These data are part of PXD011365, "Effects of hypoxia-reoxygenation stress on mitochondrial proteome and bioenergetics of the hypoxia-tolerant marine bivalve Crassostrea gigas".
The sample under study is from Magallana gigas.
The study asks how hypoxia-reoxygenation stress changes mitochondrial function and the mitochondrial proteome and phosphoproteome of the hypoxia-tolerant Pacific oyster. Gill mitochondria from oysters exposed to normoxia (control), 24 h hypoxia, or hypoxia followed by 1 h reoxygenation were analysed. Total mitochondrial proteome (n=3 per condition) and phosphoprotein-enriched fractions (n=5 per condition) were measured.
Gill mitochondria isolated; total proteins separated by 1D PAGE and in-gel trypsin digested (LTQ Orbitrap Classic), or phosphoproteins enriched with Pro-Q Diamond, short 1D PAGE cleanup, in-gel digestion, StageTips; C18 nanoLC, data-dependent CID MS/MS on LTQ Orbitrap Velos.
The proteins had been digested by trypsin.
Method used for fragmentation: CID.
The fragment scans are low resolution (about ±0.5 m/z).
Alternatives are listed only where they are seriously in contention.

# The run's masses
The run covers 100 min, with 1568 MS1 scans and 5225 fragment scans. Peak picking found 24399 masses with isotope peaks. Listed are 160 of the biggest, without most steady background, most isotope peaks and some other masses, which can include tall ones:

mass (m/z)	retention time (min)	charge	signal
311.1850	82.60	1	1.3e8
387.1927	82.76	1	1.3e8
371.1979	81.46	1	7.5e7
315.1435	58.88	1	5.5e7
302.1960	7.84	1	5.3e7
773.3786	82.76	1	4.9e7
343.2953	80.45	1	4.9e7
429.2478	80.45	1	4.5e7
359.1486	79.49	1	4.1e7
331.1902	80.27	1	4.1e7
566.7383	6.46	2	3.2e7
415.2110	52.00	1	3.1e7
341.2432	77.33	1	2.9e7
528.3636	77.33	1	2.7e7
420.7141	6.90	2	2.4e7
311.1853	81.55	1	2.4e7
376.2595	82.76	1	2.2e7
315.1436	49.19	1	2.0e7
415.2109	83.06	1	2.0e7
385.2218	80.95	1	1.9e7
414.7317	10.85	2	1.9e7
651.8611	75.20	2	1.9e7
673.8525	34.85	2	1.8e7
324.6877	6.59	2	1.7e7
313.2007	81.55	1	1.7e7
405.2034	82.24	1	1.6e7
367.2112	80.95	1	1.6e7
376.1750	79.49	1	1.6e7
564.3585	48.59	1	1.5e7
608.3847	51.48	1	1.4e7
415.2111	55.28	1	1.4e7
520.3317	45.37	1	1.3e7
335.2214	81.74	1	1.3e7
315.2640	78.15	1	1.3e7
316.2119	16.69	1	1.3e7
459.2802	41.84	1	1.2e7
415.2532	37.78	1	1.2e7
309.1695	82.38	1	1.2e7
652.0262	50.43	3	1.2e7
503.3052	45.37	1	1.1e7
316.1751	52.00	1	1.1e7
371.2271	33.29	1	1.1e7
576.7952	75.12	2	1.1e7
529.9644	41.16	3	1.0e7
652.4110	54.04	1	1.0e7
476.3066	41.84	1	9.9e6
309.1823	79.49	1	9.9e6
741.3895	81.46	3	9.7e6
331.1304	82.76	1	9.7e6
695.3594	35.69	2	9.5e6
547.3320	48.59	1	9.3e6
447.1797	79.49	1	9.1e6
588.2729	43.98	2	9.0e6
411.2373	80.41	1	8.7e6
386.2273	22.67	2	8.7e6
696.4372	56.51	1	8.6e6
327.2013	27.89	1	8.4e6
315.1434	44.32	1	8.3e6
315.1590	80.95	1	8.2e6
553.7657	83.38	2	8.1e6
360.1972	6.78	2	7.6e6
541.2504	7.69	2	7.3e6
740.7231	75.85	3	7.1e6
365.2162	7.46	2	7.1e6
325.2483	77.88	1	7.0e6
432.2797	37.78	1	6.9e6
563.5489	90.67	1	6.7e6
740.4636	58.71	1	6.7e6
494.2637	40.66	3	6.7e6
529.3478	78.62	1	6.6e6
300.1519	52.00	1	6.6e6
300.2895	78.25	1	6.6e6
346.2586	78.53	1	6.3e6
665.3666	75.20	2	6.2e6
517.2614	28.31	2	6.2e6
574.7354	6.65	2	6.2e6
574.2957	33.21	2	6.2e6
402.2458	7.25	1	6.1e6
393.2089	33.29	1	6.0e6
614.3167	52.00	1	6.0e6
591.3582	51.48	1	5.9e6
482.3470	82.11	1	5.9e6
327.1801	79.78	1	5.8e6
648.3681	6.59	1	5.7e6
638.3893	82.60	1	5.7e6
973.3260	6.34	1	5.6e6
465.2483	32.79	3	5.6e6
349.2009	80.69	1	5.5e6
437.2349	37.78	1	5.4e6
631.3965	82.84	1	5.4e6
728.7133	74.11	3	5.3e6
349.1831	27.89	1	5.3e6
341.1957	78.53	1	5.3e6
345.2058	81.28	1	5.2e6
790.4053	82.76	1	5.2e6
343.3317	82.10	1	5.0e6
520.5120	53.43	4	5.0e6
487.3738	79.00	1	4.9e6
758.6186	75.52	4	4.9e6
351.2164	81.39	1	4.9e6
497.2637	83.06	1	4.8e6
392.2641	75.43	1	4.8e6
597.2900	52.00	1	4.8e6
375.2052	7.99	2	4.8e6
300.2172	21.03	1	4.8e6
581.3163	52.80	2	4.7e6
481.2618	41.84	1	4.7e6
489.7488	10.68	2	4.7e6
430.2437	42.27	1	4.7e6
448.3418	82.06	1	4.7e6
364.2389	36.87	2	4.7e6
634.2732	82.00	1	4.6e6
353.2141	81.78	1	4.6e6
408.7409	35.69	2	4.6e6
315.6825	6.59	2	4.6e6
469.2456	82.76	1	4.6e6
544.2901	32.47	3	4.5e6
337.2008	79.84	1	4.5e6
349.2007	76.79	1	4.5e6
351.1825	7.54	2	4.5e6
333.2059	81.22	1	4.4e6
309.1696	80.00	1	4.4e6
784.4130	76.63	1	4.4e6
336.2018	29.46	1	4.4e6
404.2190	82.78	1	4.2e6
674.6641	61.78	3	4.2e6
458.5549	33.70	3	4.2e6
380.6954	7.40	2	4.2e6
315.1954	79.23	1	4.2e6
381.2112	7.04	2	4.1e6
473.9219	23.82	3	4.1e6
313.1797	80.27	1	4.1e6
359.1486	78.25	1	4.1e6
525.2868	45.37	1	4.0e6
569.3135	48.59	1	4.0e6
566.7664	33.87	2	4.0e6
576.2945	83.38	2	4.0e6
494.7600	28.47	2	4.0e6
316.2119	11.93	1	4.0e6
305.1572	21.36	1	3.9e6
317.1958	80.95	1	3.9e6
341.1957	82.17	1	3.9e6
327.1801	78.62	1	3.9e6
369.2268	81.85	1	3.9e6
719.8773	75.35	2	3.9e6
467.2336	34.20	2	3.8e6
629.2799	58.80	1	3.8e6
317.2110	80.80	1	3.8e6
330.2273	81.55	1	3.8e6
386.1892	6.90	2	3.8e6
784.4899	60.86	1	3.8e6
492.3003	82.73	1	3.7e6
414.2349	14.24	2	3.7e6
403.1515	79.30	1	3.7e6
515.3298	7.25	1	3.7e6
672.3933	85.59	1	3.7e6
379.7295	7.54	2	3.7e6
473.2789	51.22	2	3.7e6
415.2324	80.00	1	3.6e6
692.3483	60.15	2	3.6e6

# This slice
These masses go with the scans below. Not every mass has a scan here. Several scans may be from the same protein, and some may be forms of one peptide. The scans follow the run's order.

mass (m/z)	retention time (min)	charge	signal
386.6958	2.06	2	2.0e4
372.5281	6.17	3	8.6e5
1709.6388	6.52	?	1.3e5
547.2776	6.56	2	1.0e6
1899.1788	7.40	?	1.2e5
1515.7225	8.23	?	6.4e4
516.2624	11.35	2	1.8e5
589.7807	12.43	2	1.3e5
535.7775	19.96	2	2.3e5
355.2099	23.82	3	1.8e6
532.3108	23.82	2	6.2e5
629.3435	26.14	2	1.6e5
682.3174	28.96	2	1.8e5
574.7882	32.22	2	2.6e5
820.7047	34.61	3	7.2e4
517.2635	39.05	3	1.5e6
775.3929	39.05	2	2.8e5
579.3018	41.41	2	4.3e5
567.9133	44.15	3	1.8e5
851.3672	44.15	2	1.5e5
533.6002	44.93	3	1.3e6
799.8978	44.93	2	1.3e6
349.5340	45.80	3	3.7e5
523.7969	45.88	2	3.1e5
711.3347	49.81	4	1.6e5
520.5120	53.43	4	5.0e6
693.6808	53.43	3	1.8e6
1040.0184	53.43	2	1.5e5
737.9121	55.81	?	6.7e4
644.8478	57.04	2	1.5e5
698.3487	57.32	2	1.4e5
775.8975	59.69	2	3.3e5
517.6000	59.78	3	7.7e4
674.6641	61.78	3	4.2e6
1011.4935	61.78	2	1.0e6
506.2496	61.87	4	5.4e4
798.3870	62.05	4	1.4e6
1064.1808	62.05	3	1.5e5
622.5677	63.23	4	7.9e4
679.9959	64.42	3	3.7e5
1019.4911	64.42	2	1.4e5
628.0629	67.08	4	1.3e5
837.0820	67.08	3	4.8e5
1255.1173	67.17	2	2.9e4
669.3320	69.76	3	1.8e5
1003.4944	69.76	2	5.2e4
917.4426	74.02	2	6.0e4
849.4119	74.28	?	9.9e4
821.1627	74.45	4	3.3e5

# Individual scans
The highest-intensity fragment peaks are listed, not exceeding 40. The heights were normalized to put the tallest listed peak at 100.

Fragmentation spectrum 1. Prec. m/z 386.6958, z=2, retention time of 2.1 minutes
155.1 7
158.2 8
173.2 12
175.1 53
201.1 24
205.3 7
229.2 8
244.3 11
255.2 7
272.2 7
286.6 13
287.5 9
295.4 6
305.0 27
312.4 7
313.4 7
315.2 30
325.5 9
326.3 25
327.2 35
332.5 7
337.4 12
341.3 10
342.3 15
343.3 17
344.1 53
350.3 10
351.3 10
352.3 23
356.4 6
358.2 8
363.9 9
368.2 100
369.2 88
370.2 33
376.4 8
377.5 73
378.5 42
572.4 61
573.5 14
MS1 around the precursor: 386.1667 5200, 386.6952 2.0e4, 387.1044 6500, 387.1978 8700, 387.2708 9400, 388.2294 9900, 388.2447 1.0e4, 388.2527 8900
Interpreted peaks: 244.3 (y2), 315.2 (y3), 572.4 (y5), 286.6 (y5²⁺), 201.1 (b2), 173.2 (a2), 377.5 (prec-H2O²⁺), 573.5 (y5 iso1)
Best match: AEQEAPK
Confidence: 90%
Source protein: NAD(P) transhydrogenase, mitochondrial (CGI_10012611, K1QU53, Magallana gigas)

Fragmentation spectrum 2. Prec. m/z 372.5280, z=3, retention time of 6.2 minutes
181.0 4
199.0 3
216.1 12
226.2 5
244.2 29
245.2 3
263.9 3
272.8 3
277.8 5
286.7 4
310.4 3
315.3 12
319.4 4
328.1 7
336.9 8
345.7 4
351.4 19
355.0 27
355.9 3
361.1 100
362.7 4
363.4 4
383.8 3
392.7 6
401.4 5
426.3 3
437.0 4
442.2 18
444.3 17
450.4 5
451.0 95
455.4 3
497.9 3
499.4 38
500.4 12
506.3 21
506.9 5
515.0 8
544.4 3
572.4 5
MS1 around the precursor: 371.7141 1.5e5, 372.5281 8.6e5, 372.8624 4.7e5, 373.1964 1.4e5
Against scan 1, this peptide measures about 343.19 Da heavier. Shared peaks include scan 1's y2, y3, y5 and y5²⁺. Shifted by that mass: scan 1's b2 to 544.4 (b5 here).
Interpreted peaks: 244.2 (y2), 315.3 (y3), 444.3 (y4), 572.4 (y5), 286.7 (y5²⁺), 351.4 (y6²⁺), 451.0 (y8²⁺), 216.1 (b2), 544.4 (b5), 272.8 (b5²⁺), 336.9 (b6²⁺), 401.4 (b7²⁺), 226.2 (y2-H2O)
Best match: SQKAEQEAPK
Confidence: 99%
Source protein: NAD(P) transhydrogenase, mitochondrial (CGI_10012611, K1QU53, Magallana gigas)

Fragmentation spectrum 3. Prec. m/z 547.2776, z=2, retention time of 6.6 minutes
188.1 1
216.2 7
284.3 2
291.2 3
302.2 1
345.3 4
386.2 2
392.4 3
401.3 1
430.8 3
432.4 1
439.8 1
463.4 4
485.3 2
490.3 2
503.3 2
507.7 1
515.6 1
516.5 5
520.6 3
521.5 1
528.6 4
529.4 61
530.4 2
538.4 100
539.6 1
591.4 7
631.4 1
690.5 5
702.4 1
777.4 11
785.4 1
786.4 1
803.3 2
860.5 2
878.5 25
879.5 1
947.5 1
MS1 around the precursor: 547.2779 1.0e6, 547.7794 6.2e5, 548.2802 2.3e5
Interpreted peaks: 291.2 (y3), 392.4 (y4), 463.4 (y5), 591.4 (y6), 690.5 (y7), 777.4 (y8), 878.5 (y9), 503.3 (b5), 702.4 (b7), 947.5 (b10), 485.3 (b5-H2O), 538.4 (prec-H2O²⁺), 879.5 (y9 iso1)
Best match: NTTSVQATGSK
Confidence: 99%
Source protein: ATP synthase subunit b (A0A8W8J0D1, Magallana gigas)

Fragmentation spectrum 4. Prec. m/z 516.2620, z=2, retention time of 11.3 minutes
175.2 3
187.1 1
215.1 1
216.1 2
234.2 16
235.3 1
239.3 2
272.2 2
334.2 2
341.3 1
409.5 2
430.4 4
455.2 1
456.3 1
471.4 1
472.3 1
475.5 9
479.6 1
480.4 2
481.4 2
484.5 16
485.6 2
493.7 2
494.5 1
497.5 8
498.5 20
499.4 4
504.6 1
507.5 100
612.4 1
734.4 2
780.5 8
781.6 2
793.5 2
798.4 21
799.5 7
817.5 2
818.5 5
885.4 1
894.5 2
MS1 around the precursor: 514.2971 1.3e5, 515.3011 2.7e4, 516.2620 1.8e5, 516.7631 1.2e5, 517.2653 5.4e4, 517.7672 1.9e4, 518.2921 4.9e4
Interpreted peaks: 234.2 (y2), 793.5 (y7), 612.4 (b5), 798.4 (b7), 885.4 (b8), 216.1 (y2-H2O), 780.5 (b7-H2O), 507.5 (prec-H2O²⁺), 781.6 (b7-H2O iso1), 799.5 (b7 iso1)
Best match: HTM[Oxidation]IIADSK
Confidence: 99%
Source protein: Dolichyl-diphosphooligosaccharide--protein glycosyltransferase 48 kDa subunit (A0A8W8K5P7, Magallana gigas)

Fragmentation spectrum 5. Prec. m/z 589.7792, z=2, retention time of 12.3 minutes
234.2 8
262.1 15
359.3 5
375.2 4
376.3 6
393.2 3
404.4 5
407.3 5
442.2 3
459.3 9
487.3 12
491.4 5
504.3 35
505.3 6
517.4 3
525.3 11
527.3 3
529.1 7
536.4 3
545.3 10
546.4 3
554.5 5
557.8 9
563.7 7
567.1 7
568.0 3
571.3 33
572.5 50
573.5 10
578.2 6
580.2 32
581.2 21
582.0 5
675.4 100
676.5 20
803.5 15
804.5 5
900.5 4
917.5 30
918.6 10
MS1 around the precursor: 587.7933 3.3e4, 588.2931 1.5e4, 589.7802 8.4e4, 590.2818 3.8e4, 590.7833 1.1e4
Interpreted peaks: 404.4 (y3), 491.4 (y4), 675.4 (y6), 803.5 (y7), 917.5 (y8), 459.3 (y8²⁺), 262.1 (b2), 376.3 (b3), 504.3 (b4), 900.5 (y8-NH3), 359.3 (b3-NH3), 487.3 (b4-NH3), 234.2 (a2), 505.3 (b4 iso1), 676.5 (y6 iso1), 804.5 (y7 iso1), 918.6 (y8 iso1)
Best match: NFNQPSSTQR
Confidence: 99%
Source protein: chitin synthase (A0A8W8N3M5, Magallana gigas)

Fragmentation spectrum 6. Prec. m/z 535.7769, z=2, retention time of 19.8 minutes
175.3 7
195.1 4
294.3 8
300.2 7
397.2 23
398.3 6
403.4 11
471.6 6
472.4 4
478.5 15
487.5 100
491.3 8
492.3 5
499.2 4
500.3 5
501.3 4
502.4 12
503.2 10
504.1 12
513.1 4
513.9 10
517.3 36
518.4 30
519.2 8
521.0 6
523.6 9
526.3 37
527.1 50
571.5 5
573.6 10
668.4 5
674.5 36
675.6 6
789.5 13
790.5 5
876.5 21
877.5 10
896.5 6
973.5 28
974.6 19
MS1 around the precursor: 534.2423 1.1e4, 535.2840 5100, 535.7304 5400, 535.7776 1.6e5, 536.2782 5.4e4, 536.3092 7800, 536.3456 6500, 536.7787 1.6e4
Interpreted peaks: 175.3 (y1), 403.4 (y3), 502.4 (y4), 573.6 (y5), 674.5 (y6), 789.5 (y7), 876.5 (y8), 973.5 (y9), 487.5 (y9²⁺), 195.1 (b2), 397.2 (b4), 668.4 (b7), 896.5 (b9), 478.5 (y9-H2O²⁺), 527.1 (prec-H2O²⁺), 398.3 (b4 iso1), 675.6 (y6 iso1), 790.5 (y7 iso1), 877.5 (y8 iso1), 974.6 (y9 iso1)
Best match: PPSDTAVVER
Confidence: 99%
Source protein: ATP synthase subunit b (A0A8W8J0D1, Magallana gigas)

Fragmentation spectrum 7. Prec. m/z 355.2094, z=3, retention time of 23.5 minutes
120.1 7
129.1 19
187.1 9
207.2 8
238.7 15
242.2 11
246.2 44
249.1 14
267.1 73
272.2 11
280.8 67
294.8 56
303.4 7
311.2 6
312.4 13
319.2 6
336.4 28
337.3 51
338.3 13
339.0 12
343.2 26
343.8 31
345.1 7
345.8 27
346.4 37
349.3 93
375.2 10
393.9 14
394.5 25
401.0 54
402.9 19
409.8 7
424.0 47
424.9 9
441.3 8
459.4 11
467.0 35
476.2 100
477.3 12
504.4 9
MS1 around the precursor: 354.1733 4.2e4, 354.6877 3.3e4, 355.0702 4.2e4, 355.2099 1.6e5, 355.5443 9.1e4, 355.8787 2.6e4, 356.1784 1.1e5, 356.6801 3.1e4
Interpreted peaks: 246.2 (y2), 375.2 (y3), 238.7 (y4²⁺), 312.4 (y5²⁺), 242.2 (b2), 441.3 (b4), 294.8 (b5²⁺), 345.1 (b6²⁺), 409.8 (b7²⁺), 459.4 (b8²⁺), 129.1 (y1-H2O), 303.4 (y5-H2O²⁺), 336.4 (b6-H2O²⁺), 476.2 (y4 or y8²⁺), 349.3 (prec-H2O³⁺), 120.1 (imm F)
Best match: LKQAFTEVK
Confidence: 99%
Source protein: ATP synthase subunit b (A0A8W8J0D1, Magallana gigas)

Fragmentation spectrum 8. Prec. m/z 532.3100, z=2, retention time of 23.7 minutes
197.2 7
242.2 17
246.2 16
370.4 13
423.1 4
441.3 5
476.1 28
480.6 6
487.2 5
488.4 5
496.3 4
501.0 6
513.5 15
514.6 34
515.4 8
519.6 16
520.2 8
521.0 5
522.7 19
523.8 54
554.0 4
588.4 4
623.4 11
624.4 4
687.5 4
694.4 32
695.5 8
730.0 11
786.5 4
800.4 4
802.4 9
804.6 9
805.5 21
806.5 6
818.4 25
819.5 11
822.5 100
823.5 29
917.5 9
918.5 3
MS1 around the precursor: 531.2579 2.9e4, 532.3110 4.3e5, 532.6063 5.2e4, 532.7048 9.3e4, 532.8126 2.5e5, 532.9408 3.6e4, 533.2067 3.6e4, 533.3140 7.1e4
The same neutral mass as scan 7, in a different charge state and at about the same time. Recurring here: that scan's b2, b4 and y2.
Interpreted peaks: 246.2 (y2), 623.4 (y5), 694.4 (y6), 822.5 (y7), 476.1 (y8²⁺), 242.2 (b2), 370.4 (b3), 441.3 (b4), 588.4 (b5), 818.4 (b7), 917.5 (b8), 805.5 (y7-NH3), 800.4 (b7-H2O), 523.8 (prec-H2O²⁺), 624.4 (y5 iso1), 695.5 (y6 iso1), 806.5 (y7-NH3 iso1), 819.5 (b7 iso1), 823.5 (y7 iso1), 918.5 (b8 iso1)
Best match: LKQAFTEVK
Confidence: 99%
Source protein: ATP synthase subunit b (A0A8W8J0D1, Magallana gigas)

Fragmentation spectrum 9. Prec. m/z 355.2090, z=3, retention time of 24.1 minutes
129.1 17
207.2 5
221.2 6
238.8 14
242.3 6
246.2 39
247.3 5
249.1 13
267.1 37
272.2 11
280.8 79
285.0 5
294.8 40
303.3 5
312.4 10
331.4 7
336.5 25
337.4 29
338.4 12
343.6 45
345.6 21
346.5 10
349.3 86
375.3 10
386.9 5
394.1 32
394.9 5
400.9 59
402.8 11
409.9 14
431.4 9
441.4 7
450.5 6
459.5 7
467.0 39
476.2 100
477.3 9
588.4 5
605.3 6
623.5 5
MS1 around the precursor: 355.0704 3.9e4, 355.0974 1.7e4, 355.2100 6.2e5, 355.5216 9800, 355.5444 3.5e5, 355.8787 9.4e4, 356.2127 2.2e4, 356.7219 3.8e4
The same neutral mass as scan 8, in a different charge state and at about the same time. The peaks in common include scan 8's b2, b4, b5, y2 and y5.
Interpreted peaks: 246.2 (y2), 375.3 (y3), 238.8 (y4²⁺), 623.5 (y5), 312.4 (y5²⁺), 242.3 (b2), 441.4 (b4), 221.2 (b4²⁺), 588.4 (b5), 294.8 (b5²⁺), 345.6 (b6²⁺), 409.9 (b7²⁺), 459.5 (b8²⁺), 129.1 (y1-H2O), 605.3 (y5-H2O), 303.3 (y5-H2O²⁺), 402.8 (y7-H2O²⁺), 336.5 (b6-H2O²⁺), 400.9 (b7-H2O²⁺), 476.2 (y4 or y8²⁺), 349.3 (prec-H2O³⁺)
Best match: LKQAFTEVK
Confidence: 99%
Source protein: ATP synthase subunit b (A0A8W8J0D1, Magallana gigas)

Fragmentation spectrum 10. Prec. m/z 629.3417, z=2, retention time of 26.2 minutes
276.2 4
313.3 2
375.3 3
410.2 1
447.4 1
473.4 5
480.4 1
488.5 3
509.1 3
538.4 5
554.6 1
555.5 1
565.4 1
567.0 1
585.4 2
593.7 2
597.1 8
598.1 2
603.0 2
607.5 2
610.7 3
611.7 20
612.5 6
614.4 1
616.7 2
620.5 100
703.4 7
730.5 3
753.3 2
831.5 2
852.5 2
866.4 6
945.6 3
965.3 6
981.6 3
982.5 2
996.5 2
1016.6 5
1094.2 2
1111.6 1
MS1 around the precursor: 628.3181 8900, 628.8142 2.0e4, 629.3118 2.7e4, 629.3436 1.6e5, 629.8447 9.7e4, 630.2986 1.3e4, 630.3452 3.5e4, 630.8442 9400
Interpreted peaks: 276.2 (y2), 375.3 (y3), 488.5 (y4), 703.4 (y6), 831.5 (y7), 945.6 (y8), 473.4 (y8²⁺), 1016.6 (y9), 509.1 (y9²⁺), 982.5 (b9), 538.4 (b5-NH3), 866.4 (b8-NH3), 620.5 (prec-H2O²⁺)
Best match: QLANQSQLVEK
Confidence: 99%
Source protein: AAA+ ATPase domain-containing protein (A0A8W8J9Y7, Magallana gigas)

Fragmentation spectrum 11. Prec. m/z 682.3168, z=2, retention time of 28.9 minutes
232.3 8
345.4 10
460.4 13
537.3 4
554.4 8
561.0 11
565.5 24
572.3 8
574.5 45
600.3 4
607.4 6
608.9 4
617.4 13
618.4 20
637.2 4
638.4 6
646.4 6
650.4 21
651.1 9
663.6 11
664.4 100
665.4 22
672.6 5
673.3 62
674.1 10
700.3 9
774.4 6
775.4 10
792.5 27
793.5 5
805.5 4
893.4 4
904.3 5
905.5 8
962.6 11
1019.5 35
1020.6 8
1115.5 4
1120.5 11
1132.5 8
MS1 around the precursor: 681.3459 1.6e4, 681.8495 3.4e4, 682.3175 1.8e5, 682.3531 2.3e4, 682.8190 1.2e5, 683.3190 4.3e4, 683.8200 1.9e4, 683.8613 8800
Interpreted peaks: 232.3 (y2), 460.4 (y4), 607.4 (y5), 664.4 (y6), 792.5 (y7), 905.5 (y8), 962.6 (y9), 574.5 (y11²⁺), 572.3 (b6), 700.3 (b7), 904.3 (b9), 1132.5 (b11), 646.4 (y6-H2O), 774.4 (y7-H2O), 775.4 (y7-NH3), 565.5 (y11-H2O²⁺), 554.4 (b6-H2O), 1115.5 (b11-NH3), 672.6 (a7), 345.4 (y3 or b3), 1019.5 (y10 or b10), 673.3 (prec-H2O²⁺), 665.4 (y6 iso1), 793.5 (y7 iso1)
Best match: TDQGGLQGM[Oxidation]DLGR
Confidence: 99%
Source protein: chitin synthase (A0A8W8N3M5, Magallana gigas)

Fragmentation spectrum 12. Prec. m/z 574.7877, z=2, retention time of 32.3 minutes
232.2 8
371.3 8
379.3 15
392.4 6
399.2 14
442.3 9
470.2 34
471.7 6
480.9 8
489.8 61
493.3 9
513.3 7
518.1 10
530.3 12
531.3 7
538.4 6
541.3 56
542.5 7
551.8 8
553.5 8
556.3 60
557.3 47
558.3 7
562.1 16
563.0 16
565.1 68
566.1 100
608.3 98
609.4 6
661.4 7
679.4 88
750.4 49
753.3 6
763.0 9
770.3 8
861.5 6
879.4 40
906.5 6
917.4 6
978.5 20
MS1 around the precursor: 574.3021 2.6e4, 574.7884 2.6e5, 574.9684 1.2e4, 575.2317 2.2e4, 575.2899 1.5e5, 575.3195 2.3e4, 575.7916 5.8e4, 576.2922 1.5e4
Interpreted peaks: 232.2 (y2), 379.3 (y3), 493.3 (y4), 608.3 (y5), 679.4 (y6), 750.4 (y7), 879.4 (y8), 978.5 (y9), 489.8 (y9²⁺), 399.2 (b4), 470.2 (b5), 541.3 (b6), 770.3 (b8), 917.4 (b9), 661.4 (y6-H2O), 861.5 (y8-H2O), 480.9 (y9-H2O²⁺), 530.3 (y10-H2O²⁺), 753.3 (b8-NH3), 371.3 (a4), 442.3 (a5), 513.3 (a6), 566.1 (prec-H2O²⁺), 609.4 (y5 iso1)
Best match: AVVEAAN[Deamidated]NFGR
Confidence: 65%
Lower-ranked matches: AVVEAANN[Deamidated]FGR [35%]
Positional isomers that this scan does not fully resolve.
Source protein: NAD(P) transhydrogenase, mitochondrial (CGI_10012611, K1QU53, Magallana gigas)

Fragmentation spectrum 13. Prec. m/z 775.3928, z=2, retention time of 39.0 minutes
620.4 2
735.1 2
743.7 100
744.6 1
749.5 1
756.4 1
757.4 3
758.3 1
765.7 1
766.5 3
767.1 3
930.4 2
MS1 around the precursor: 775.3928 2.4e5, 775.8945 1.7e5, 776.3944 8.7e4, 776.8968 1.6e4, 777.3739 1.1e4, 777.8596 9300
Interpreted peaks: 766.5 (prec-H2O²⁺)
Best match: VRAPM[Oxidation]TEEIANFR
Confidence: 60%
Source protein: NAD(P) transhydrogenase, mitochondrial (CGI_10012611, K1QU53, Magallana gigas), if the peptide is right

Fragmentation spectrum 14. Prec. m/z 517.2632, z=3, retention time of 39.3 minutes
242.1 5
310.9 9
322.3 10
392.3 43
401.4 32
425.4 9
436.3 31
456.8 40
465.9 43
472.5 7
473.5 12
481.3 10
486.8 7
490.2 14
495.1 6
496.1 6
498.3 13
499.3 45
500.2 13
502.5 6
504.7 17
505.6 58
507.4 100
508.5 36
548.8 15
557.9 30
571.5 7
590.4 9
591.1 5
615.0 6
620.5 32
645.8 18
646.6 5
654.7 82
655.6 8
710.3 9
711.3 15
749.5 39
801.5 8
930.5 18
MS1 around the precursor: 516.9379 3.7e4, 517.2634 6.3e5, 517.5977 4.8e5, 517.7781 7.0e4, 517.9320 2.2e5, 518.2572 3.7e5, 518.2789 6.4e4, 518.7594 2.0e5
Interpreted peaks: 322.3 (y2), 436.3 (y3), 507.4 (y4), 620.5 (y5), 310.9 (y5²⁺), 749.5 (y6), 490.2 (y8²⁺), 571.5 (b5), 801.5 (b7), 401.4 (b7²⁺), 930.5 (b8), 465.9 (b8²⁺), 557.9 (b10²⁺), 615.0 (b11²⁺), 481.3 (y8-H2O²⁺), 392.3 (b7-H2O²⁺), 456.8 (b8-H2O²⁺), 548.8 (b10-H2O²⁺), 508.5 (y4 iso1)
Best match: VRAPM[Oxidation]TEEIANFR
Confidence: 99%
Source protein: NAD(P) transhydrogenase, mitochondrial (CGI_10012611, K1QU53, Magallana gigas)

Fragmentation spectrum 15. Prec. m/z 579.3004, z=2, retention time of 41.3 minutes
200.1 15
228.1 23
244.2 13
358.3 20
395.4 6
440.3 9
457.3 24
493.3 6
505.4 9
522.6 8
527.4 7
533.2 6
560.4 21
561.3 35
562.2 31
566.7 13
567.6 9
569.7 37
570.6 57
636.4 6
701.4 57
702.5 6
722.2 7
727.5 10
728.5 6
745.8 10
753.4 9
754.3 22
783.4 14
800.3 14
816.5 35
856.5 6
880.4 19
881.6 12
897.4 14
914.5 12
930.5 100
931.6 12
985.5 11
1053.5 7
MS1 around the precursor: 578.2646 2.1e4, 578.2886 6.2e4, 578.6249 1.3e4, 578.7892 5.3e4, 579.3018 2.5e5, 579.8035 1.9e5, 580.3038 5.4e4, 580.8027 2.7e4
Interpreted peaks: 244.2 (y2), 358.3 (y3), 701.4 (y6), 457.3 (b4), 800.3 (b7), 914.5 (b8), 440.3 (b4-NH3), 783.4 (b7-NH3), 897.4 (b8-NH3), 570.6 (prec-H2O²⁺), 702.5 (y6 iso1)
Best match: DNARITENPK
Confidence: 60%
Source protein: Calcineurin-binding protein cabin-1 (A0A8W8NH94, Magallana gigas), if the peptide is right

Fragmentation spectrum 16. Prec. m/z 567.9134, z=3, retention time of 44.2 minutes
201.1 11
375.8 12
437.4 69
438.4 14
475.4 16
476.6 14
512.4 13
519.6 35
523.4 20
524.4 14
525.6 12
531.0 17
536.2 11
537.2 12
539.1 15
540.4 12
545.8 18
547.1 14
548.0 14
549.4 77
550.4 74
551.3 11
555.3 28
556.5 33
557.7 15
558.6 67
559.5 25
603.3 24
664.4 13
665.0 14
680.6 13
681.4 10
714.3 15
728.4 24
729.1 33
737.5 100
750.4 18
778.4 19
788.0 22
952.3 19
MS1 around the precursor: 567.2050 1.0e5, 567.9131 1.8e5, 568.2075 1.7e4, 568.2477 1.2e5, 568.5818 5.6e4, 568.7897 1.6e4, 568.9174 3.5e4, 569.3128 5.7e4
Interpreted peaks: 475.4 (y4), 603.3 (y5), 750.4 (y6), 375.8 (y6²⁺), 737.5 (y12²⁺), 952.3 (b8), 714.3 (b12²⁺), 778.4 (b13²⁺), 201.1 (a2)
Best match: DISEM[Dioxidation]SQEFQEAQK
Confidence: 40%
Source protein: NAD(P) transhydrogenase, mitochondrial (CGI_10012611, K1QU53, Magallana gigas), if the peptide is right

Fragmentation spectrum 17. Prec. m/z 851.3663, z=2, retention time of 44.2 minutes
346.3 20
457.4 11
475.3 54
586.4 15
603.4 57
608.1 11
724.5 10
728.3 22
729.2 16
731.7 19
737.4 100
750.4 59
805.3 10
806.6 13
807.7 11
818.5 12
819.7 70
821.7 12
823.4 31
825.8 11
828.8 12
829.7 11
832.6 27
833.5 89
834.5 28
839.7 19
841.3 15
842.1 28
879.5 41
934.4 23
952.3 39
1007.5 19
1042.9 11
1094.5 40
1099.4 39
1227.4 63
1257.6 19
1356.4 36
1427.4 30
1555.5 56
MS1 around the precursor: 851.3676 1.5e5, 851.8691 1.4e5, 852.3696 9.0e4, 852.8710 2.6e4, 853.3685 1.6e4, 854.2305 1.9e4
Interpreted peaks: 346.3 (y3), 475.3 (y4), 603.4 (y5), 750.4 (y6), 879.5 (y7), 1007.5 (y8), 1094.5 (y9), 1257.6 (y10), 737.4 (y12²⁺), 608.1 (b5), 823.4 (b7), 952.3 (b8), 1099.4 (b9), 1227.4 (b10), 1356.4 (b11), 1427.4 (b12), 1555.5 (b13), 728.3 (y12-H2O²⁺), 805.3 (b7-H2O), 934.4 (b8-H2O), 842.1 (prec-H2O²⁺)
Best match: DISEM[Dioxidation]SQEFQEAQK
Confidence: 90%
Source protein: NAD(P) transhydrogenase, mitochondrial (CGI_10012611, K1QU53, Magallana gigas)

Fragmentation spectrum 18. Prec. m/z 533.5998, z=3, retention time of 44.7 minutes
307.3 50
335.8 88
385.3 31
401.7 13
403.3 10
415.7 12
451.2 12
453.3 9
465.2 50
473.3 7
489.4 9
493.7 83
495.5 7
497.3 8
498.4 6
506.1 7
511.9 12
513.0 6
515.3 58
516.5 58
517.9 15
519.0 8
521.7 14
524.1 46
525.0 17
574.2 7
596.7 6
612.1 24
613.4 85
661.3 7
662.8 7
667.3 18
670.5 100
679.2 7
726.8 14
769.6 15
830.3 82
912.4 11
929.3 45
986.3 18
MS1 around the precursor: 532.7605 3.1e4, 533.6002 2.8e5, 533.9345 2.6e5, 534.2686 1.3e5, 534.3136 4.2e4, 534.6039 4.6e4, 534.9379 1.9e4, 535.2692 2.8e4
Interpreted peaks: 403.3 (y3), 516.5 (y4), 613.4 (y5), 307.3 (y5²⁺), 670.5 (y6), 335.8 (y6²⁺), 769.6 (y7), 385.3 (y7²⁺), 667.3 (b5), 830.3 (b6), 415.7 (b6²⁺), 929.3 (b7), 465.2 (b7²⁺), 986.3 (b8), 493.7 (b8²⁺), 662.8 (b11²⁺), 726.8 (b12²⁺), 912.4 (b7-NH3)
Best match: LNEM[Oxidation]YYVGPIQQK
Confidence: 99%
Source protein: ATP synthase subunit b (A0A8W8J0D1, Magallana gigas)

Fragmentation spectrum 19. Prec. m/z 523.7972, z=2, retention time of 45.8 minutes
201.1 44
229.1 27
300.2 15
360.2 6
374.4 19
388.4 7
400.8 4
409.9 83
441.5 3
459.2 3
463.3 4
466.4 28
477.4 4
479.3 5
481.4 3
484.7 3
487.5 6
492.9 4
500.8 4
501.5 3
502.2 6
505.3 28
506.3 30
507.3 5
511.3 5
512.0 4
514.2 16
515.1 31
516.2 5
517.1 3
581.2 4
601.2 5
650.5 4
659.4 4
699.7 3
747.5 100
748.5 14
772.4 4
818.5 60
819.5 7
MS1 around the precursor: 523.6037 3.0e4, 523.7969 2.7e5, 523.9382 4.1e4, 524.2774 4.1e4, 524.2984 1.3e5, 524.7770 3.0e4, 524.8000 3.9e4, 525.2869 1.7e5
Interpreted peaks: 388.4 (y3), 650.5 (y5), 747.5 (y6), 374.4 (y6²⁺), 818.5 (y7), 409.9 (y7²⁺), 466.4 (y8²⁺), 229.1 (b2), 300.2 (b3), 659.4 (b6), 772.4 (b7), 201.1 (a2), 515.1 (prec-H2O²⁺), 748.5 (y6 iso1), 819.5 (y7 iso1)
Best match: DIAPFDLKK
Confidence: 99%
Source protein: ATP synthase subunit b (A0A8W8J0D1, Magallana gigas)

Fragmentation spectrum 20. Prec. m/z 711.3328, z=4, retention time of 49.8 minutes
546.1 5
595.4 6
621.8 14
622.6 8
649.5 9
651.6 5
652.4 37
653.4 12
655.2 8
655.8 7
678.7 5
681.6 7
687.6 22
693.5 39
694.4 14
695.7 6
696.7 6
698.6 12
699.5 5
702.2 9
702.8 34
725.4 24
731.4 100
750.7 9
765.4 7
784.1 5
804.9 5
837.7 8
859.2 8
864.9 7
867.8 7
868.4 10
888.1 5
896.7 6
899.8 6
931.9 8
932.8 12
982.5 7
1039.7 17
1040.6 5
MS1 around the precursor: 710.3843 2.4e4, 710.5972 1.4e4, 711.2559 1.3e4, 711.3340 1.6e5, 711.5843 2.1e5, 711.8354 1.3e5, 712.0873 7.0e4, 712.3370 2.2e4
Interpreted peaks: no assignments
Best match: none found

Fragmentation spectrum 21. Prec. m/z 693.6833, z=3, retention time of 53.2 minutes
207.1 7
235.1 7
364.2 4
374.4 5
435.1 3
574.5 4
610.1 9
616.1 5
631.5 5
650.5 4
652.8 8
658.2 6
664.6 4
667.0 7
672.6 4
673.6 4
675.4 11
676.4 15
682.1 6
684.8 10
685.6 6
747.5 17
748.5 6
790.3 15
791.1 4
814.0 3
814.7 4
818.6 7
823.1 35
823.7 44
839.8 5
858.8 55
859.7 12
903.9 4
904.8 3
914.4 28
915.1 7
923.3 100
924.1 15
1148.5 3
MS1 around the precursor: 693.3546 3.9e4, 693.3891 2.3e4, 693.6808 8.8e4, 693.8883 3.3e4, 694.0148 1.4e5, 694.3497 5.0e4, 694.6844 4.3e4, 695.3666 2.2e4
Relative to scan 19, the neutral mass is about 1032.45 Da heavier. Shared peaks include scan 19's y5, y6, y6²⁺ and y7.
Interpreted peaks: 650.5 (y5), 747.5 (y6), 374.4 (y6²⁺), 818.6 (y7), 823.1 (y14²⁺), 858.8 (y15²⁺), 923.3 (y16²⁺), 235.1 (b2), 364.2 (b3), 435.1 (b4), 1148.5 (b10), 631.5 (b11²⁺), 667.0 (b12²⁺), 814.0 (y14-H2O²⁺), 207.1 (a2), 610.1 (y16-NH3³⁺ or y16-H2O³⁺), 748.5 (y6 iso1)
Best match: SFEAPEDEKDIAPFDLKK
Confidence: 90%
Source protein: ATP synthase subunit b (A0A8W8J0D1, Magallana gigas)

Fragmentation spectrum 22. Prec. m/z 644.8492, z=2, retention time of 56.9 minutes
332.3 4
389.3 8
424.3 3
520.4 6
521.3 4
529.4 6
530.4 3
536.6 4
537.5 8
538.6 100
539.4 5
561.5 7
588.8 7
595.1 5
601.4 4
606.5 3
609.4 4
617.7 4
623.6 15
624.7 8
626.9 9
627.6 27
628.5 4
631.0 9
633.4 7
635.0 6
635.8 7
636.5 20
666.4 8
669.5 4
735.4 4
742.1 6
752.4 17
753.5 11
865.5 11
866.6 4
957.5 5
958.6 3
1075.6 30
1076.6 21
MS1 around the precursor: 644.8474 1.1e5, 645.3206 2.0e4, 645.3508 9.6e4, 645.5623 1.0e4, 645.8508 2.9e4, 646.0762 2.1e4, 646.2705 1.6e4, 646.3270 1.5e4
Interpreted peaks: 332.3 (y3), 389.3 (y4), 623.6 (y6), 752.4 (y7), 865.5 (y8), 1075.6 (y10), 538.6 (y10²⁺), 424.3 (b4), 537.5 (b5), 666.4 (b6), 957.5 (b9), 606.5 (y6-NH3), 520.4 (b5-NH3), 866.6 (y8 iso1), 958.6 (b9 iso1), 1076.6 (y10 iso1)
Best match: VNPLLESFGNAK
Confidence: 99%
Source protein: chitin synthase (A0A8W8N3M5, Magallana gigas)

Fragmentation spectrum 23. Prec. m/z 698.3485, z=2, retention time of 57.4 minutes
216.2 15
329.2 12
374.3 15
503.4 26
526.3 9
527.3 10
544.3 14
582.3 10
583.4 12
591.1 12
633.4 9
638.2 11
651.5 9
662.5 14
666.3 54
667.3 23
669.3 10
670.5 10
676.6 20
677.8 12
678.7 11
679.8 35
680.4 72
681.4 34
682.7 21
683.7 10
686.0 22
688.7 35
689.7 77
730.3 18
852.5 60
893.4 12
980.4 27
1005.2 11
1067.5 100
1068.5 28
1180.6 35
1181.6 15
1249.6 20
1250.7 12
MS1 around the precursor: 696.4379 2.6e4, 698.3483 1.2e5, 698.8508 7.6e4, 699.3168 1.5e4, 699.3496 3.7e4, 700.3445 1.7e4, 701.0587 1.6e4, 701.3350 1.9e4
Interpreted peaks: 374.3 (y3), 503.4 (y4), 666.3 (y5), 852.5 (y6), 980.4 (y7), 1067.5 (y8), 1180.6 (y9), 591.1 (y9²⁺), 216.2 (b2), 329.2 (b3), 544.3 (b5), 730.3 (b6), 893.4 (b7), 1249.6 (b10), 526.3 (b5-H2O), 527.3 (b5-NH3), 689.7 (prec-H2O²⁺), 667.3 (y5 iso1), 1068.5 (y8 iso1), 1181.6 (y9 iso1), 1250.7 (b10 iso1)
Best match: TNISQWYENIK
Confidence: 99%
Source protein: Translocator protein (A0A8W8J4P6, Magallana gigas)

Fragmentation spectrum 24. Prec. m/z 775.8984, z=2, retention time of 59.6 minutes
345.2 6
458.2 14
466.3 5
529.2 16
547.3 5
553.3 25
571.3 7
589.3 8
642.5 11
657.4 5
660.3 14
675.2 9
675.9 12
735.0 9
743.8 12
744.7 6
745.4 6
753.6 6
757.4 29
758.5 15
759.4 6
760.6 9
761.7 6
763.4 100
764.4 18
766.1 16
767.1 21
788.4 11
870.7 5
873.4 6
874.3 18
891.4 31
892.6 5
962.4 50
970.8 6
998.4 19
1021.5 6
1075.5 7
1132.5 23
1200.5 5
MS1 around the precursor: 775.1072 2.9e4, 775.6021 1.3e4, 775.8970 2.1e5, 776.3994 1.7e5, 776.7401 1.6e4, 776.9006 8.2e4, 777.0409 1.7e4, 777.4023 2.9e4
Interpreted peaks: 466.3 (y4), 553.3 (y5), 763.4 (y7), 891.4 (y8), 962.4 (y9), 1075.5 (y10), 1132.5 (y11), 675.9 (y13²⁺), 589.3 (b6), 660.3 (b7), 788.4 (b8), 998.4 (b10), 1200.5 (b12), 745.4 (y7-H2O), 873.4 (y8-H2O), 874.3 (y8-NH3), 458.2 (b5-H2O), 571.3 (b6-H2O), 642.5 (b7-H2O), 767.1 (prec-H2O²⁺), 764.4 (y7 iso1), 892.6 (y8 iso1)
Best match: ISFAGLAQPISDGM[Oxidation]K
Confidence: 99%
Source protein: NADH-ubiquinone oxidoreductase chain 1 (Q9T7K1, Magallana gigas)

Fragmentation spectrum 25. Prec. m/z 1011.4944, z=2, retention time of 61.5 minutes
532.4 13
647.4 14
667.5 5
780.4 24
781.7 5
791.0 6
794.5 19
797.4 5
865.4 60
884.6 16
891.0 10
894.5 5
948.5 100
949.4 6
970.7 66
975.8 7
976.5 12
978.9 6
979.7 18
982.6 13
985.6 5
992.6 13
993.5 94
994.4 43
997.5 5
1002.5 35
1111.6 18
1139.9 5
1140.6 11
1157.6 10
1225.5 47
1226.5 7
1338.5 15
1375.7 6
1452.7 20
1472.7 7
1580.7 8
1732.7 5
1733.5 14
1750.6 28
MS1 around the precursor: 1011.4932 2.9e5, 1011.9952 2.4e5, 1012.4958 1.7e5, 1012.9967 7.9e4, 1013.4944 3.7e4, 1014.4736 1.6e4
Interpreted peaks: 532.4 (y4), 647.4 (y5), 794.5 (y6), 865.4 (y7), 1111.6 (y9), 1225.5 (y10), 1338.5 (y11), 1452.7 (y12), 1580.7 (y13), 791.0 (y13²⁺), 891.0 (y15²⁺), 797.4 (b7), 1157.6 (b10), 1375.7 (b12), 1750.6 (b15), 667.5 (b6-NH3), 780.4 (b7-NH3), 894.5 (b8-NH3), 992.6 (b9-H2O), 993.5 (b9-NH3), 1140.6 (b10-NH3), 1472.7 (b13-H2O), 1732.7 (b15-H2O), 1002.5 (prec-H2O²⁺), 994.4 (b9-NH3 iso1), 1226.5 (y10 iso1)
Best match: QLAEQNLNVFAM[Oxidation]DM[Oxidation]IPR
Confidence: 99%
Source protein: NAD(P) transhydrogenase, mitochondrial (CGI_10012611, K1QU53, Magallana gigas)

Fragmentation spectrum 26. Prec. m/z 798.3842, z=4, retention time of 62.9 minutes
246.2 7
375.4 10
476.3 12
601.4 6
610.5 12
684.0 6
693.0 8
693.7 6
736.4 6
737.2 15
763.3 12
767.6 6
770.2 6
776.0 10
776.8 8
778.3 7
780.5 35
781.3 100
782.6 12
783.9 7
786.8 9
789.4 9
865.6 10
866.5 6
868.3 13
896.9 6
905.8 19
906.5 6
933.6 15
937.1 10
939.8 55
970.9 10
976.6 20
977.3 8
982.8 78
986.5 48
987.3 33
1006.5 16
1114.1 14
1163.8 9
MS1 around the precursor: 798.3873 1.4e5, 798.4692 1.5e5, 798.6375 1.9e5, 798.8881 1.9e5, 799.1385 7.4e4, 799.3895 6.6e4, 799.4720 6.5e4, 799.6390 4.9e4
Interpreted peaks: 375.4 (y3), 476.3 (y4), 736.4 (y6), 865.6 (y7), 610.5 (y11²⁺), 937.1 (b18²⁺), 986.5 (b19²⁺), 1114.1 (b22²⁺), 1163.8 (b23²⁺), 868.3 (b25³⁺), 939.8 (b27³⁺), 1006.5 (b29³⁺), 982.8 (y27³⁺ or b28³⁺), 866.5 (y7 iso1)
Best match: STGTGKPM[Oxidation]EITGTHTEIDVPSAVEM[Oxidation]ITEAR
Confidence: 90%
Source protein: NAD(P) transhydrogenase, mitochondrial (CGI_10012611, K1QU53, Magallana gigas)

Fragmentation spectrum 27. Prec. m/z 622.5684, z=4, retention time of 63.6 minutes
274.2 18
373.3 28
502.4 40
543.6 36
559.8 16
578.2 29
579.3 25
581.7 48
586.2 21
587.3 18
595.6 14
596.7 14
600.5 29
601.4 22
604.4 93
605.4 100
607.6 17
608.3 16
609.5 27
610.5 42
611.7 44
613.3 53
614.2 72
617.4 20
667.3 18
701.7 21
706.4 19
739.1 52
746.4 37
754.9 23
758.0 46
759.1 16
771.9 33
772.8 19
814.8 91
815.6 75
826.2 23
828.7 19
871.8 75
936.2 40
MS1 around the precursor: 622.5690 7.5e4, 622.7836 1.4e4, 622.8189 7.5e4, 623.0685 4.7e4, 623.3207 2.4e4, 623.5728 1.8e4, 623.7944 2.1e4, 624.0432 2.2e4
Interpreted peaks: 274.2 (y2), 373.3 (y3), 502.4 (y4), 617.4 (y5), 746.4 (y6), 701.7 (b12²⁺), 758.0 (b13²⁺), 814.8 (b14²⁺), 871.8 (b15²⁺), 581.7 (b15³⁺), 936.2 (b16²⁺), 739.1 (b19³⁺), 771.9 (b20³⁺)
Best match: LLLSM[Oxidation]GEKDHFNINLEDEVVR
Confidence: 99%
Source protein: NAD(P) transhydrogenase, mitochondrial (CGI_10012611, K1QU53, Magallana gigas)

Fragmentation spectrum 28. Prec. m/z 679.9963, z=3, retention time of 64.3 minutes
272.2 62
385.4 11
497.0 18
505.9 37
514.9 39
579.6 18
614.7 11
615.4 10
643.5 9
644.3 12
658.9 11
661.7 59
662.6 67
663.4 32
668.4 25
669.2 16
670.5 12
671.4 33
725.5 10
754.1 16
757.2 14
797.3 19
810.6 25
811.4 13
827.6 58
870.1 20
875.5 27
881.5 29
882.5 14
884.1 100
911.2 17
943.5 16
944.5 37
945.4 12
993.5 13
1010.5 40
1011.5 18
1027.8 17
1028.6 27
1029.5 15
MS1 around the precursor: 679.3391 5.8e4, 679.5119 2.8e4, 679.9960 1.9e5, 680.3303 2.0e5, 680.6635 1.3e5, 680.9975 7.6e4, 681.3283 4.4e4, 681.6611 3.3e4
Interpreted peaks: 272.2 (y2), 385.4 (y3), 881.5 (y7), 1028.6 (y8), 514.9 (y8²⁺), 797.3 (b7), 1010.5 (b9), 505.9 (b9²⁺), 579.6 (b10²⁺), 614.7 (b11²⁺), 754.1 (b13²⁺), 827.6 (b14²⁺), 884.1 (b15²⁺), 497.0 (b9-H2O²⁺), 882.5 (y7 iso1), 1011.5 (b9 iso1), 1029.5 (y8 iso1)
Best match: QLAEQNLNVFAM[Dioxidation]DM[Oxidation]IPR
Confidence: 40%
Source protein: NAD(P) transhydrogenase, mitochondrial (CGI_10012611, K1QU53, Magallana gigas), if the peptide is right

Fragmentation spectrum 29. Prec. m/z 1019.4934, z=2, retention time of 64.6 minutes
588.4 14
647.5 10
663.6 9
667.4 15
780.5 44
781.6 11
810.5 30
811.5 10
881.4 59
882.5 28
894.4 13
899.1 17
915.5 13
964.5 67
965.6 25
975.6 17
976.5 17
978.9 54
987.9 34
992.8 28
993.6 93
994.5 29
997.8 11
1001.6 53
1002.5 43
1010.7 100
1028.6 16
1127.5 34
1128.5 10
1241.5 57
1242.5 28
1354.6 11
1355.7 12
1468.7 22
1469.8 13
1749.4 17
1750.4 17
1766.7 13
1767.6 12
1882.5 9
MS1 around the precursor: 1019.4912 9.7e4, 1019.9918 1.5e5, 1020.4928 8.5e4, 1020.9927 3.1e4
Relative to scan 25, the neutral mass is about 16.00 Da heavier. Moved by the same mass: scan 25's b15 to 1766.7, y5 to 663.6, y6 to 810.5, y7 to 881.4, y9 to 1127.5.
Interpreted peaks: 663.6 (y5), 810.5 (y6), 881.4 (y7), 1028.6 (y8), 1127.5 (y9), 1241.5 (y10), 1354.6 (y11), 1468.7 (y12), 899.1 (y15²⁺), 1766.7 (b15), 667.4 (b6-NH3), 780.5 (b7-NH3), 894.4 (b8-NH3), 993.6 (b9-NH3), 1010.7 (prec-H2O²⁺), 781.6 (b7-NH3 iso1), 811.5 (y6 iso1), 882.5 (y7 iso1), 994.5 (b9-NH3 iso1), 1128.5 (y9 iso1), 1242.5 (y10 iso1), 1469.8 (y12 iso1), 1767.6 (b15 iso1)
Best match: QLAEQNLNVFAM[Oxidation]DM[Dioxidation]IPR
Confidence: 85%
Source protein: NAD(P) transhydrogenase, mitochondrial (CGI_10012611, K1QU53, Magallana gigas)

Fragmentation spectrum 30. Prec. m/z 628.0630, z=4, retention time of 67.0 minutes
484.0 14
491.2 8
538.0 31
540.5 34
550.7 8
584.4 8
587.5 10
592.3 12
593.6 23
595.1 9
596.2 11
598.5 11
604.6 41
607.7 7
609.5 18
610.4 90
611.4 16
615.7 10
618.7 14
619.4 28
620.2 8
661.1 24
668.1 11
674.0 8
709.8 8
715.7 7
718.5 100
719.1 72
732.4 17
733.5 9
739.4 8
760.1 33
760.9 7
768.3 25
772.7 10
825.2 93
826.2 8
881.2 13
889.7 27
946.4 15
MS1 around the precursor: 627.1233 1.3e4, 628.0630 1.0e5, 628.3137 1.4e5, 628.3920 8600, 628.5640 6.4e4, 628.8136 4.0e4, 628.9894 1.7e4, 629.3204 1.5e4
Interpreted peaks: 609.5 (y4), 484.0 (y7²⁺), 540.5 (y8²⁺), 604.6 (y9²⁺), 661.1 (y10²⁺), 718.5 (y11²⁺), 768.3 (y12²⁺), 825.2 (y13²⁺), 550.7 (y13³⁺), 889.7 (y14²⁺), 593.6 (y14³⁺), 946.4 (y15²⁺), 674.0 (y16³⁺), 491.2 (b4), 619.4 (b5), 732.4 (b6), 538.0 (b9²⁺), 772.7 (b13²⁺), 592.3 (y4-NH3), 733.5 (b6 iso1)
Best match: LYDVQIENVDLQLENNYRDR
Confidence: 99%
Source protein: ATP synthase subunit b (A0A8W8J0D1, Magallana gigas)

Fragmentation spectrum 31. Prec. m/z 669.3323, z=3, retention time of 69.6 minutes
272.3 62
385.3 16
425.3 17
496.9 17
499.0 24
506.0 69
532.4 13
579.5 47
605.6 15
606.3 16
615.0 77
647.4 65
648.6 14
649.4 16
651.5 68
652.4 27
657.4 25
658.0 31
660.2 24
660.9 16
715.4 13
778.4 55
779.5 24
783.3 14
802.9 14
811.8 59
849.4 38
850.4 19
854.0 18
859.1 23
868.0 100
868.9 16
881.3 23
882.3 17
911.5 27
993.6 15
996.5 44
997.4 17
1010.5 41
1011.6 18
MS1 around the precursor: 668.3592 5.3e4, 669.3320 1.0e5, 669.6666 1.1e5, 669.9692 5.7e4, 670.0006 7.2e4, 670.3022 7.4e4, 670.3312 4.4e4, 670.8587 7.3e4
Compared with scan 25, this peptide measures about 16.00 Da lighter. Recurring here: scan 25's y4 and y5. Shifted by that mass, divided by the ion's charge: scan 25's y6 to 778.4, y7 to 849.4, y13²⁺ to 783.3.
Interpreted peaks: 272.3 (y2), 385.3 (y3), 532.4 (y4), 647.4 (y5), 778.4 (y6), 849.4 (y7), 996.5 (y8), 499.0 (y8²⁺), 783.3 (y13²⁺), 911.5 (b8), 1010.5 (b9), 506.0 (b9²⁺), 579.5 (b10²⁺), 615.0 (b11²⁺), 811.8 (b14²⁺), 868.0 (b15²⁺), 993.6 (b9-NH3), 496.9 (b9-H2O²⁺), 859.1 (b15-H2O²⁺), 425.3 (y7²⁺ or b4-NH3), 850.4 (y7 iso1), 997.4 (y8 iso1), 1011.6 (b9 iso1)
Best match: QLAEQNLNVFAMDM[Oxidation]IPR
Confidence: 98%
Source protein: NAD(P) transhydrogenase, mitochondrial (CGI_10012611, K1QU53, Magallana gigas)

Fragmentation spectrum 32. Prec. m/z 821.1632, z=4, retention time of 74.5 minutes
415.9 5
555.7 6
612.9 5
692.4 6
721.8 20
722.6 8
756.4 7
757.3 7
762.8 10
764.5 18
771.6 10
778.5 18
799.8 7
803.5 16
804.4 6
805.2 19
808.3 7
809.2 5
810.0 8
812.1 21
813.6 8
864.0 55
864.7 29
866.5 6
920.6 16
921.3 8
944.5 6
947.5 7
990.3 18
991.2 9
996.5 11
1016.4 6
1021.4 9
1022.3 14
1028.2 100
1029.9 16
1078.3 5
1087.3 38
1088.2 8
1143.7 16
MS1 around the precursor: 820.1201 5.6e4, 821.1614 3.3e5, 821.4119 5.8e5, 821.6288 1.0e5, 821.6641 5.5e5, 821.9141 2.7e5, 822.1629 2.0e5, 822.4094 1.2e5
Interpreted peaks: 415.9 (y7²⁺), 692.4 (y12²⁺), 756.4 (y13²⁺), 864.0 (y15²⁺), 920.6 (y16²⁺), 1029.9 (y17²⁺), 1087.3 (y18²⁺), 1143.7 (y19²⁺), 762.8 (y19³⁺), 812.1 (y20³⁺), 1028.2 (y25³⁺), 996.5 (b8), 612.9 (b10²⁺), 721.8 (b11²⁺), 778.5 (b12²⁺), 990.3 (y24³⁺ or b16-H2O²⁺)
Best match: AELEKDYM[Oxidation]IDW[Dioxidation]ITNQVVQNITPDLEKK
Confidence: 90%
Source protein: ATP synthase subunit b (A0A8W8J0D1, Magallana gigas)

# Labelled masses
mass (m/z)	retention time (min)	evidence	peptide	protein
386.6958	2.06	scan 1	AEQEAPK	NAD(P) transhydrogenase, mitochondrial (K1QU53)
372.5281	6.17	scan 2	SQKAEQEAPK	NAD(P) transhydrogenase, mitochondrial (K1QU53)
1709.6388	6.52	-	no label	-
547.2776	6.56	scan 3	NTTSVQATGSK	ATP synthase subunit b (A0A8W8J0D1)
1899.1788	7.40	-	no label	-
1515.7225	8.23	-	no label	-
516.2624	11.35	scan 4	HTM[Oxidation]IIADSK	Dolichyl-diphosphooligosaccharide--protein glycosyltransferase 48 kDa subunit (A0A8W8K5P7)
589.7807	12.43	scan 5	NFNQPSSTQR	chitin synthase (A0A8W8N3M5)
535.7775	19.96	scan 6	PPSDTAVVER	ATP synthase subunit b (A0A8W8J0D1)
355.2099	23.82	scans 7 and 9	LKQAFTEVK	ATP synthase subunit b (A0A8W8J0D1)
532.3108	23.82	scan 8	LKQAFTEVK	ATP synthase subunit b (A0A8W8J0D1)
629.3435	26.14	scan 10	QLANQSQLVEK	AAA+ ATPase domain-containing protein (A0A8W8J9Y7)
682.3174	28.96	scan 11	TDQGGLQGM[Oxidation]DLGR	chitin synthase (A0A8W8N3M5)
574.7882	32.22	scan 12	AVVEAAN[Deamidated]NFGR (site uncertain)	NAD(P) transhydrogenase, mitochondrial (K1QU53)
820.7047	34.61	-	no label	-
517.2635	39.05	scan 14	VRAPM[Oxidation]TEEIANFR	NAD(P) transhydrogenase, mitochondrial (K1QU53)
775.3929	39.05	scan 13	VRAPM[Oxidation]TEEIANFR (uncertain)	NAD(P) transhydrogenase, mitochondrial (K1QU53), if the peptide is right
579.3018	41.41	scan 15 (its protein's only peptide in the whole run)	DNARITENPK (uncertain)	Calcineurin-binding protein cabin-1 (A0A8W8NH94), if the peptide is right (rests on one peptide)
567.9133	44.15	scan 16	DISEM[Dioxidation]SQEFQEAQK (only a guess)	NAD(P) transhydrogenase, mitochondrial (K1QU53), if the peptide is right
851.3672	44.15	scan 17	DISEM[Dioxidation]SQEFQEAQK	NAD(P) transhydrogenase, mitochondrial (K1QU53)
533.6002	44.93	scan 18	LNEM[Oxidation]YYVGPIQQK	ATP synthase subunit b (A0A8W8J0D1)
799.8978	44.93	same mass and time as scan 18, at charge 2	LNEM[Oxidation]YYVGPIQQK	ATP synthase subunit b (A0A8W8J0D1)
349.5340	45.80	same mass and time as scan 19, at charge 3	DIAPFDLKK	ATP synthase subunit b (A0A8W8J0D1)
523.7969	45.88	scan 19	DIAPFDLKK	ATP synthase subunit b (A0A8W8J0D1)
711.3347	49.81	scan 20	no label	-
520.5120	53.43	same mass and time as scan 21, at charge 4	SFEAPEDEKDIAPFDLKK	ATP synthase subunit b (A0A8W8J0D1)
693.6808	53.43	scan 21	SFEAPEDEKDIAPFDLKK	ATP synthase subunit b (A0A8W8J0D1)
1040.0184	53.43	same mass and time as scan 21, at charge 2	SFEAPEDEKDIAPFDLKK	ATP synthase subunit b (A0A8W8J0D1)
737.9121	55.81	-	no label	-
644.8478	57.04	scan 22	VNPLLESFGNAK	chitin synthase (A0A8W8N3M5)
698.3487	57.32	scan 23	TNISQWYENIK	Translocator protein (A0A8W8J4P6)
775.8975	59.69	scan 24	ISFAGLAQPISDGM[Oxidation]K	NADH-ubiquinone oxidoreductase chain 1 (Q9T7K1)
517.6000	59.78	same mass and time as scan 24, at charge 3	ISFAGLAQPISDGM[Oxidation]K	NADH-ubiquinone oxidoreductase chain 1 (Q9T7K1)
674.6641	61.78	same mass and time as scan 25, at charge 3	QLAEQNLNVFAM[Oxidation]DM[Oxidation]IPR	NAD(P) transhydrogenase, mitochondrial (K1QU53)
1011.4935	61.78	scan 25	QLAEQNLNVFAM[Oxidation]DM[Oxidation]IPR	NAD(P) transhydrogenase, mitochondrial (K1QU53)
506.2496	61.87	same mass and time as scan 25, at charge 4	QLAEQNLNVFAM[Oxidation]DM[Oxidation]IPR	NAD(P) transhydrogenase, mitochondrial (K1QU53)
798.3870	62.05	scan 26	STGTGKPM[Oxidation]EITGTHTEIDVPSAVEM[Oxidation]ITEAR	NAD(P) transhydrogenase, mitochondrial (K1QU53)
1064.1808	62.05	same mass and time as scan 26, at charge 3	STGTGKPM[Oxidation]EITGTHTEIDVPSAVEM[Oxidation]ITEAR	NAD(P) transhydrogenase, mitochondrial (K1QU53)
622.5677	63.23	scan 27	LLLSM[Oxidation]GEKDHFNINLEDEVVR	NAD(P) transhydrogenase, mitochondrial (K1QU53)
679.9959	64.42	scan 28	QLAEQNLNVFAM[Dioxidation]DM[Oxidation]IPR (only a guess)	NAD(P) transhydrogenase, mitochondrial (K1QU53), if the peptide is right
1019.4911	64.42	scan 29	QLAEQNLNVFAM[Oxidation]DM[Dioxidation]IPR	NAD(P) transhydrogenase, mitochondrial (K1QU53)
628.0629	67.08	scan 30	LYDVQIENVDLQLENNYRDR	ATP synthase subunit b (A0A8W8J0D1)
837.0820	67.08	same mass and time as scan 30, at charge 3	LYDVQIENVDLQLENNYRDR	ATP synthase subunit b (A0A8W8J0D1)
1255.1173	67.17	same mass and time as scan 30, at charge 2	LYDVQIENVDLQLENNYRDR	ATP synthase subunit b (A0A8W8J0D1)
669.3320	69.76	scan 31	QLAEQNLNVFAMDM[Oxidation]IPR	NAD(P) transhydrogenase, mitochondrial (K1QU53)
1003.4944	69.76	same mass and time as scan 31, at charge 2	QLAEQNLNVFAMDM[Oxidation]IPR	NAD(P) transhydrogenase, mitochondrial (K1QU53)
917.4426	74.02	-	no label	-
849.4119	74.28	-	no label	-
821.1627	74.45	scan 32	AELEKDYM[Oxidation]IDW[Dioxidation]ITNQVVQNITPDLEKK	ATP synthase subunit b (A0A8W8J0D1)

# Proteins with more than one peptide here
- Scans 1, 2, 12, 14, 17, 25, 26, 27, 29 and 31: 8 peptides of NAD(P) transhydrogenase, mitochondrial (CGI_10012611, K1QU53, Magallana gigas). These scans cover residues 37-46, 124-136, 156-172, 193-203, 481-494, 588-608 and 1078-1107 of its 1269 residues. Scans 13, 16 and 28 may belong here too.
- Scans 3, 6, 7, 8, 9, 18, 19, 21, 30 and 32: 8 peptides of ATP synthase subunit b (A0A8W8J0D1, Magallana gigas). These scans cover residues 32-42, 59-68, 138-155, 266-278, 302-330 and 344-370 of its 388 residues.
- Scans 5, 11 and 22: 3 peptides of chitin synthase (A0A8W8N3M5, Magallana gigas). These scans cover residues 132-143, 575-587 and 2436-2445 of its 2457 residues.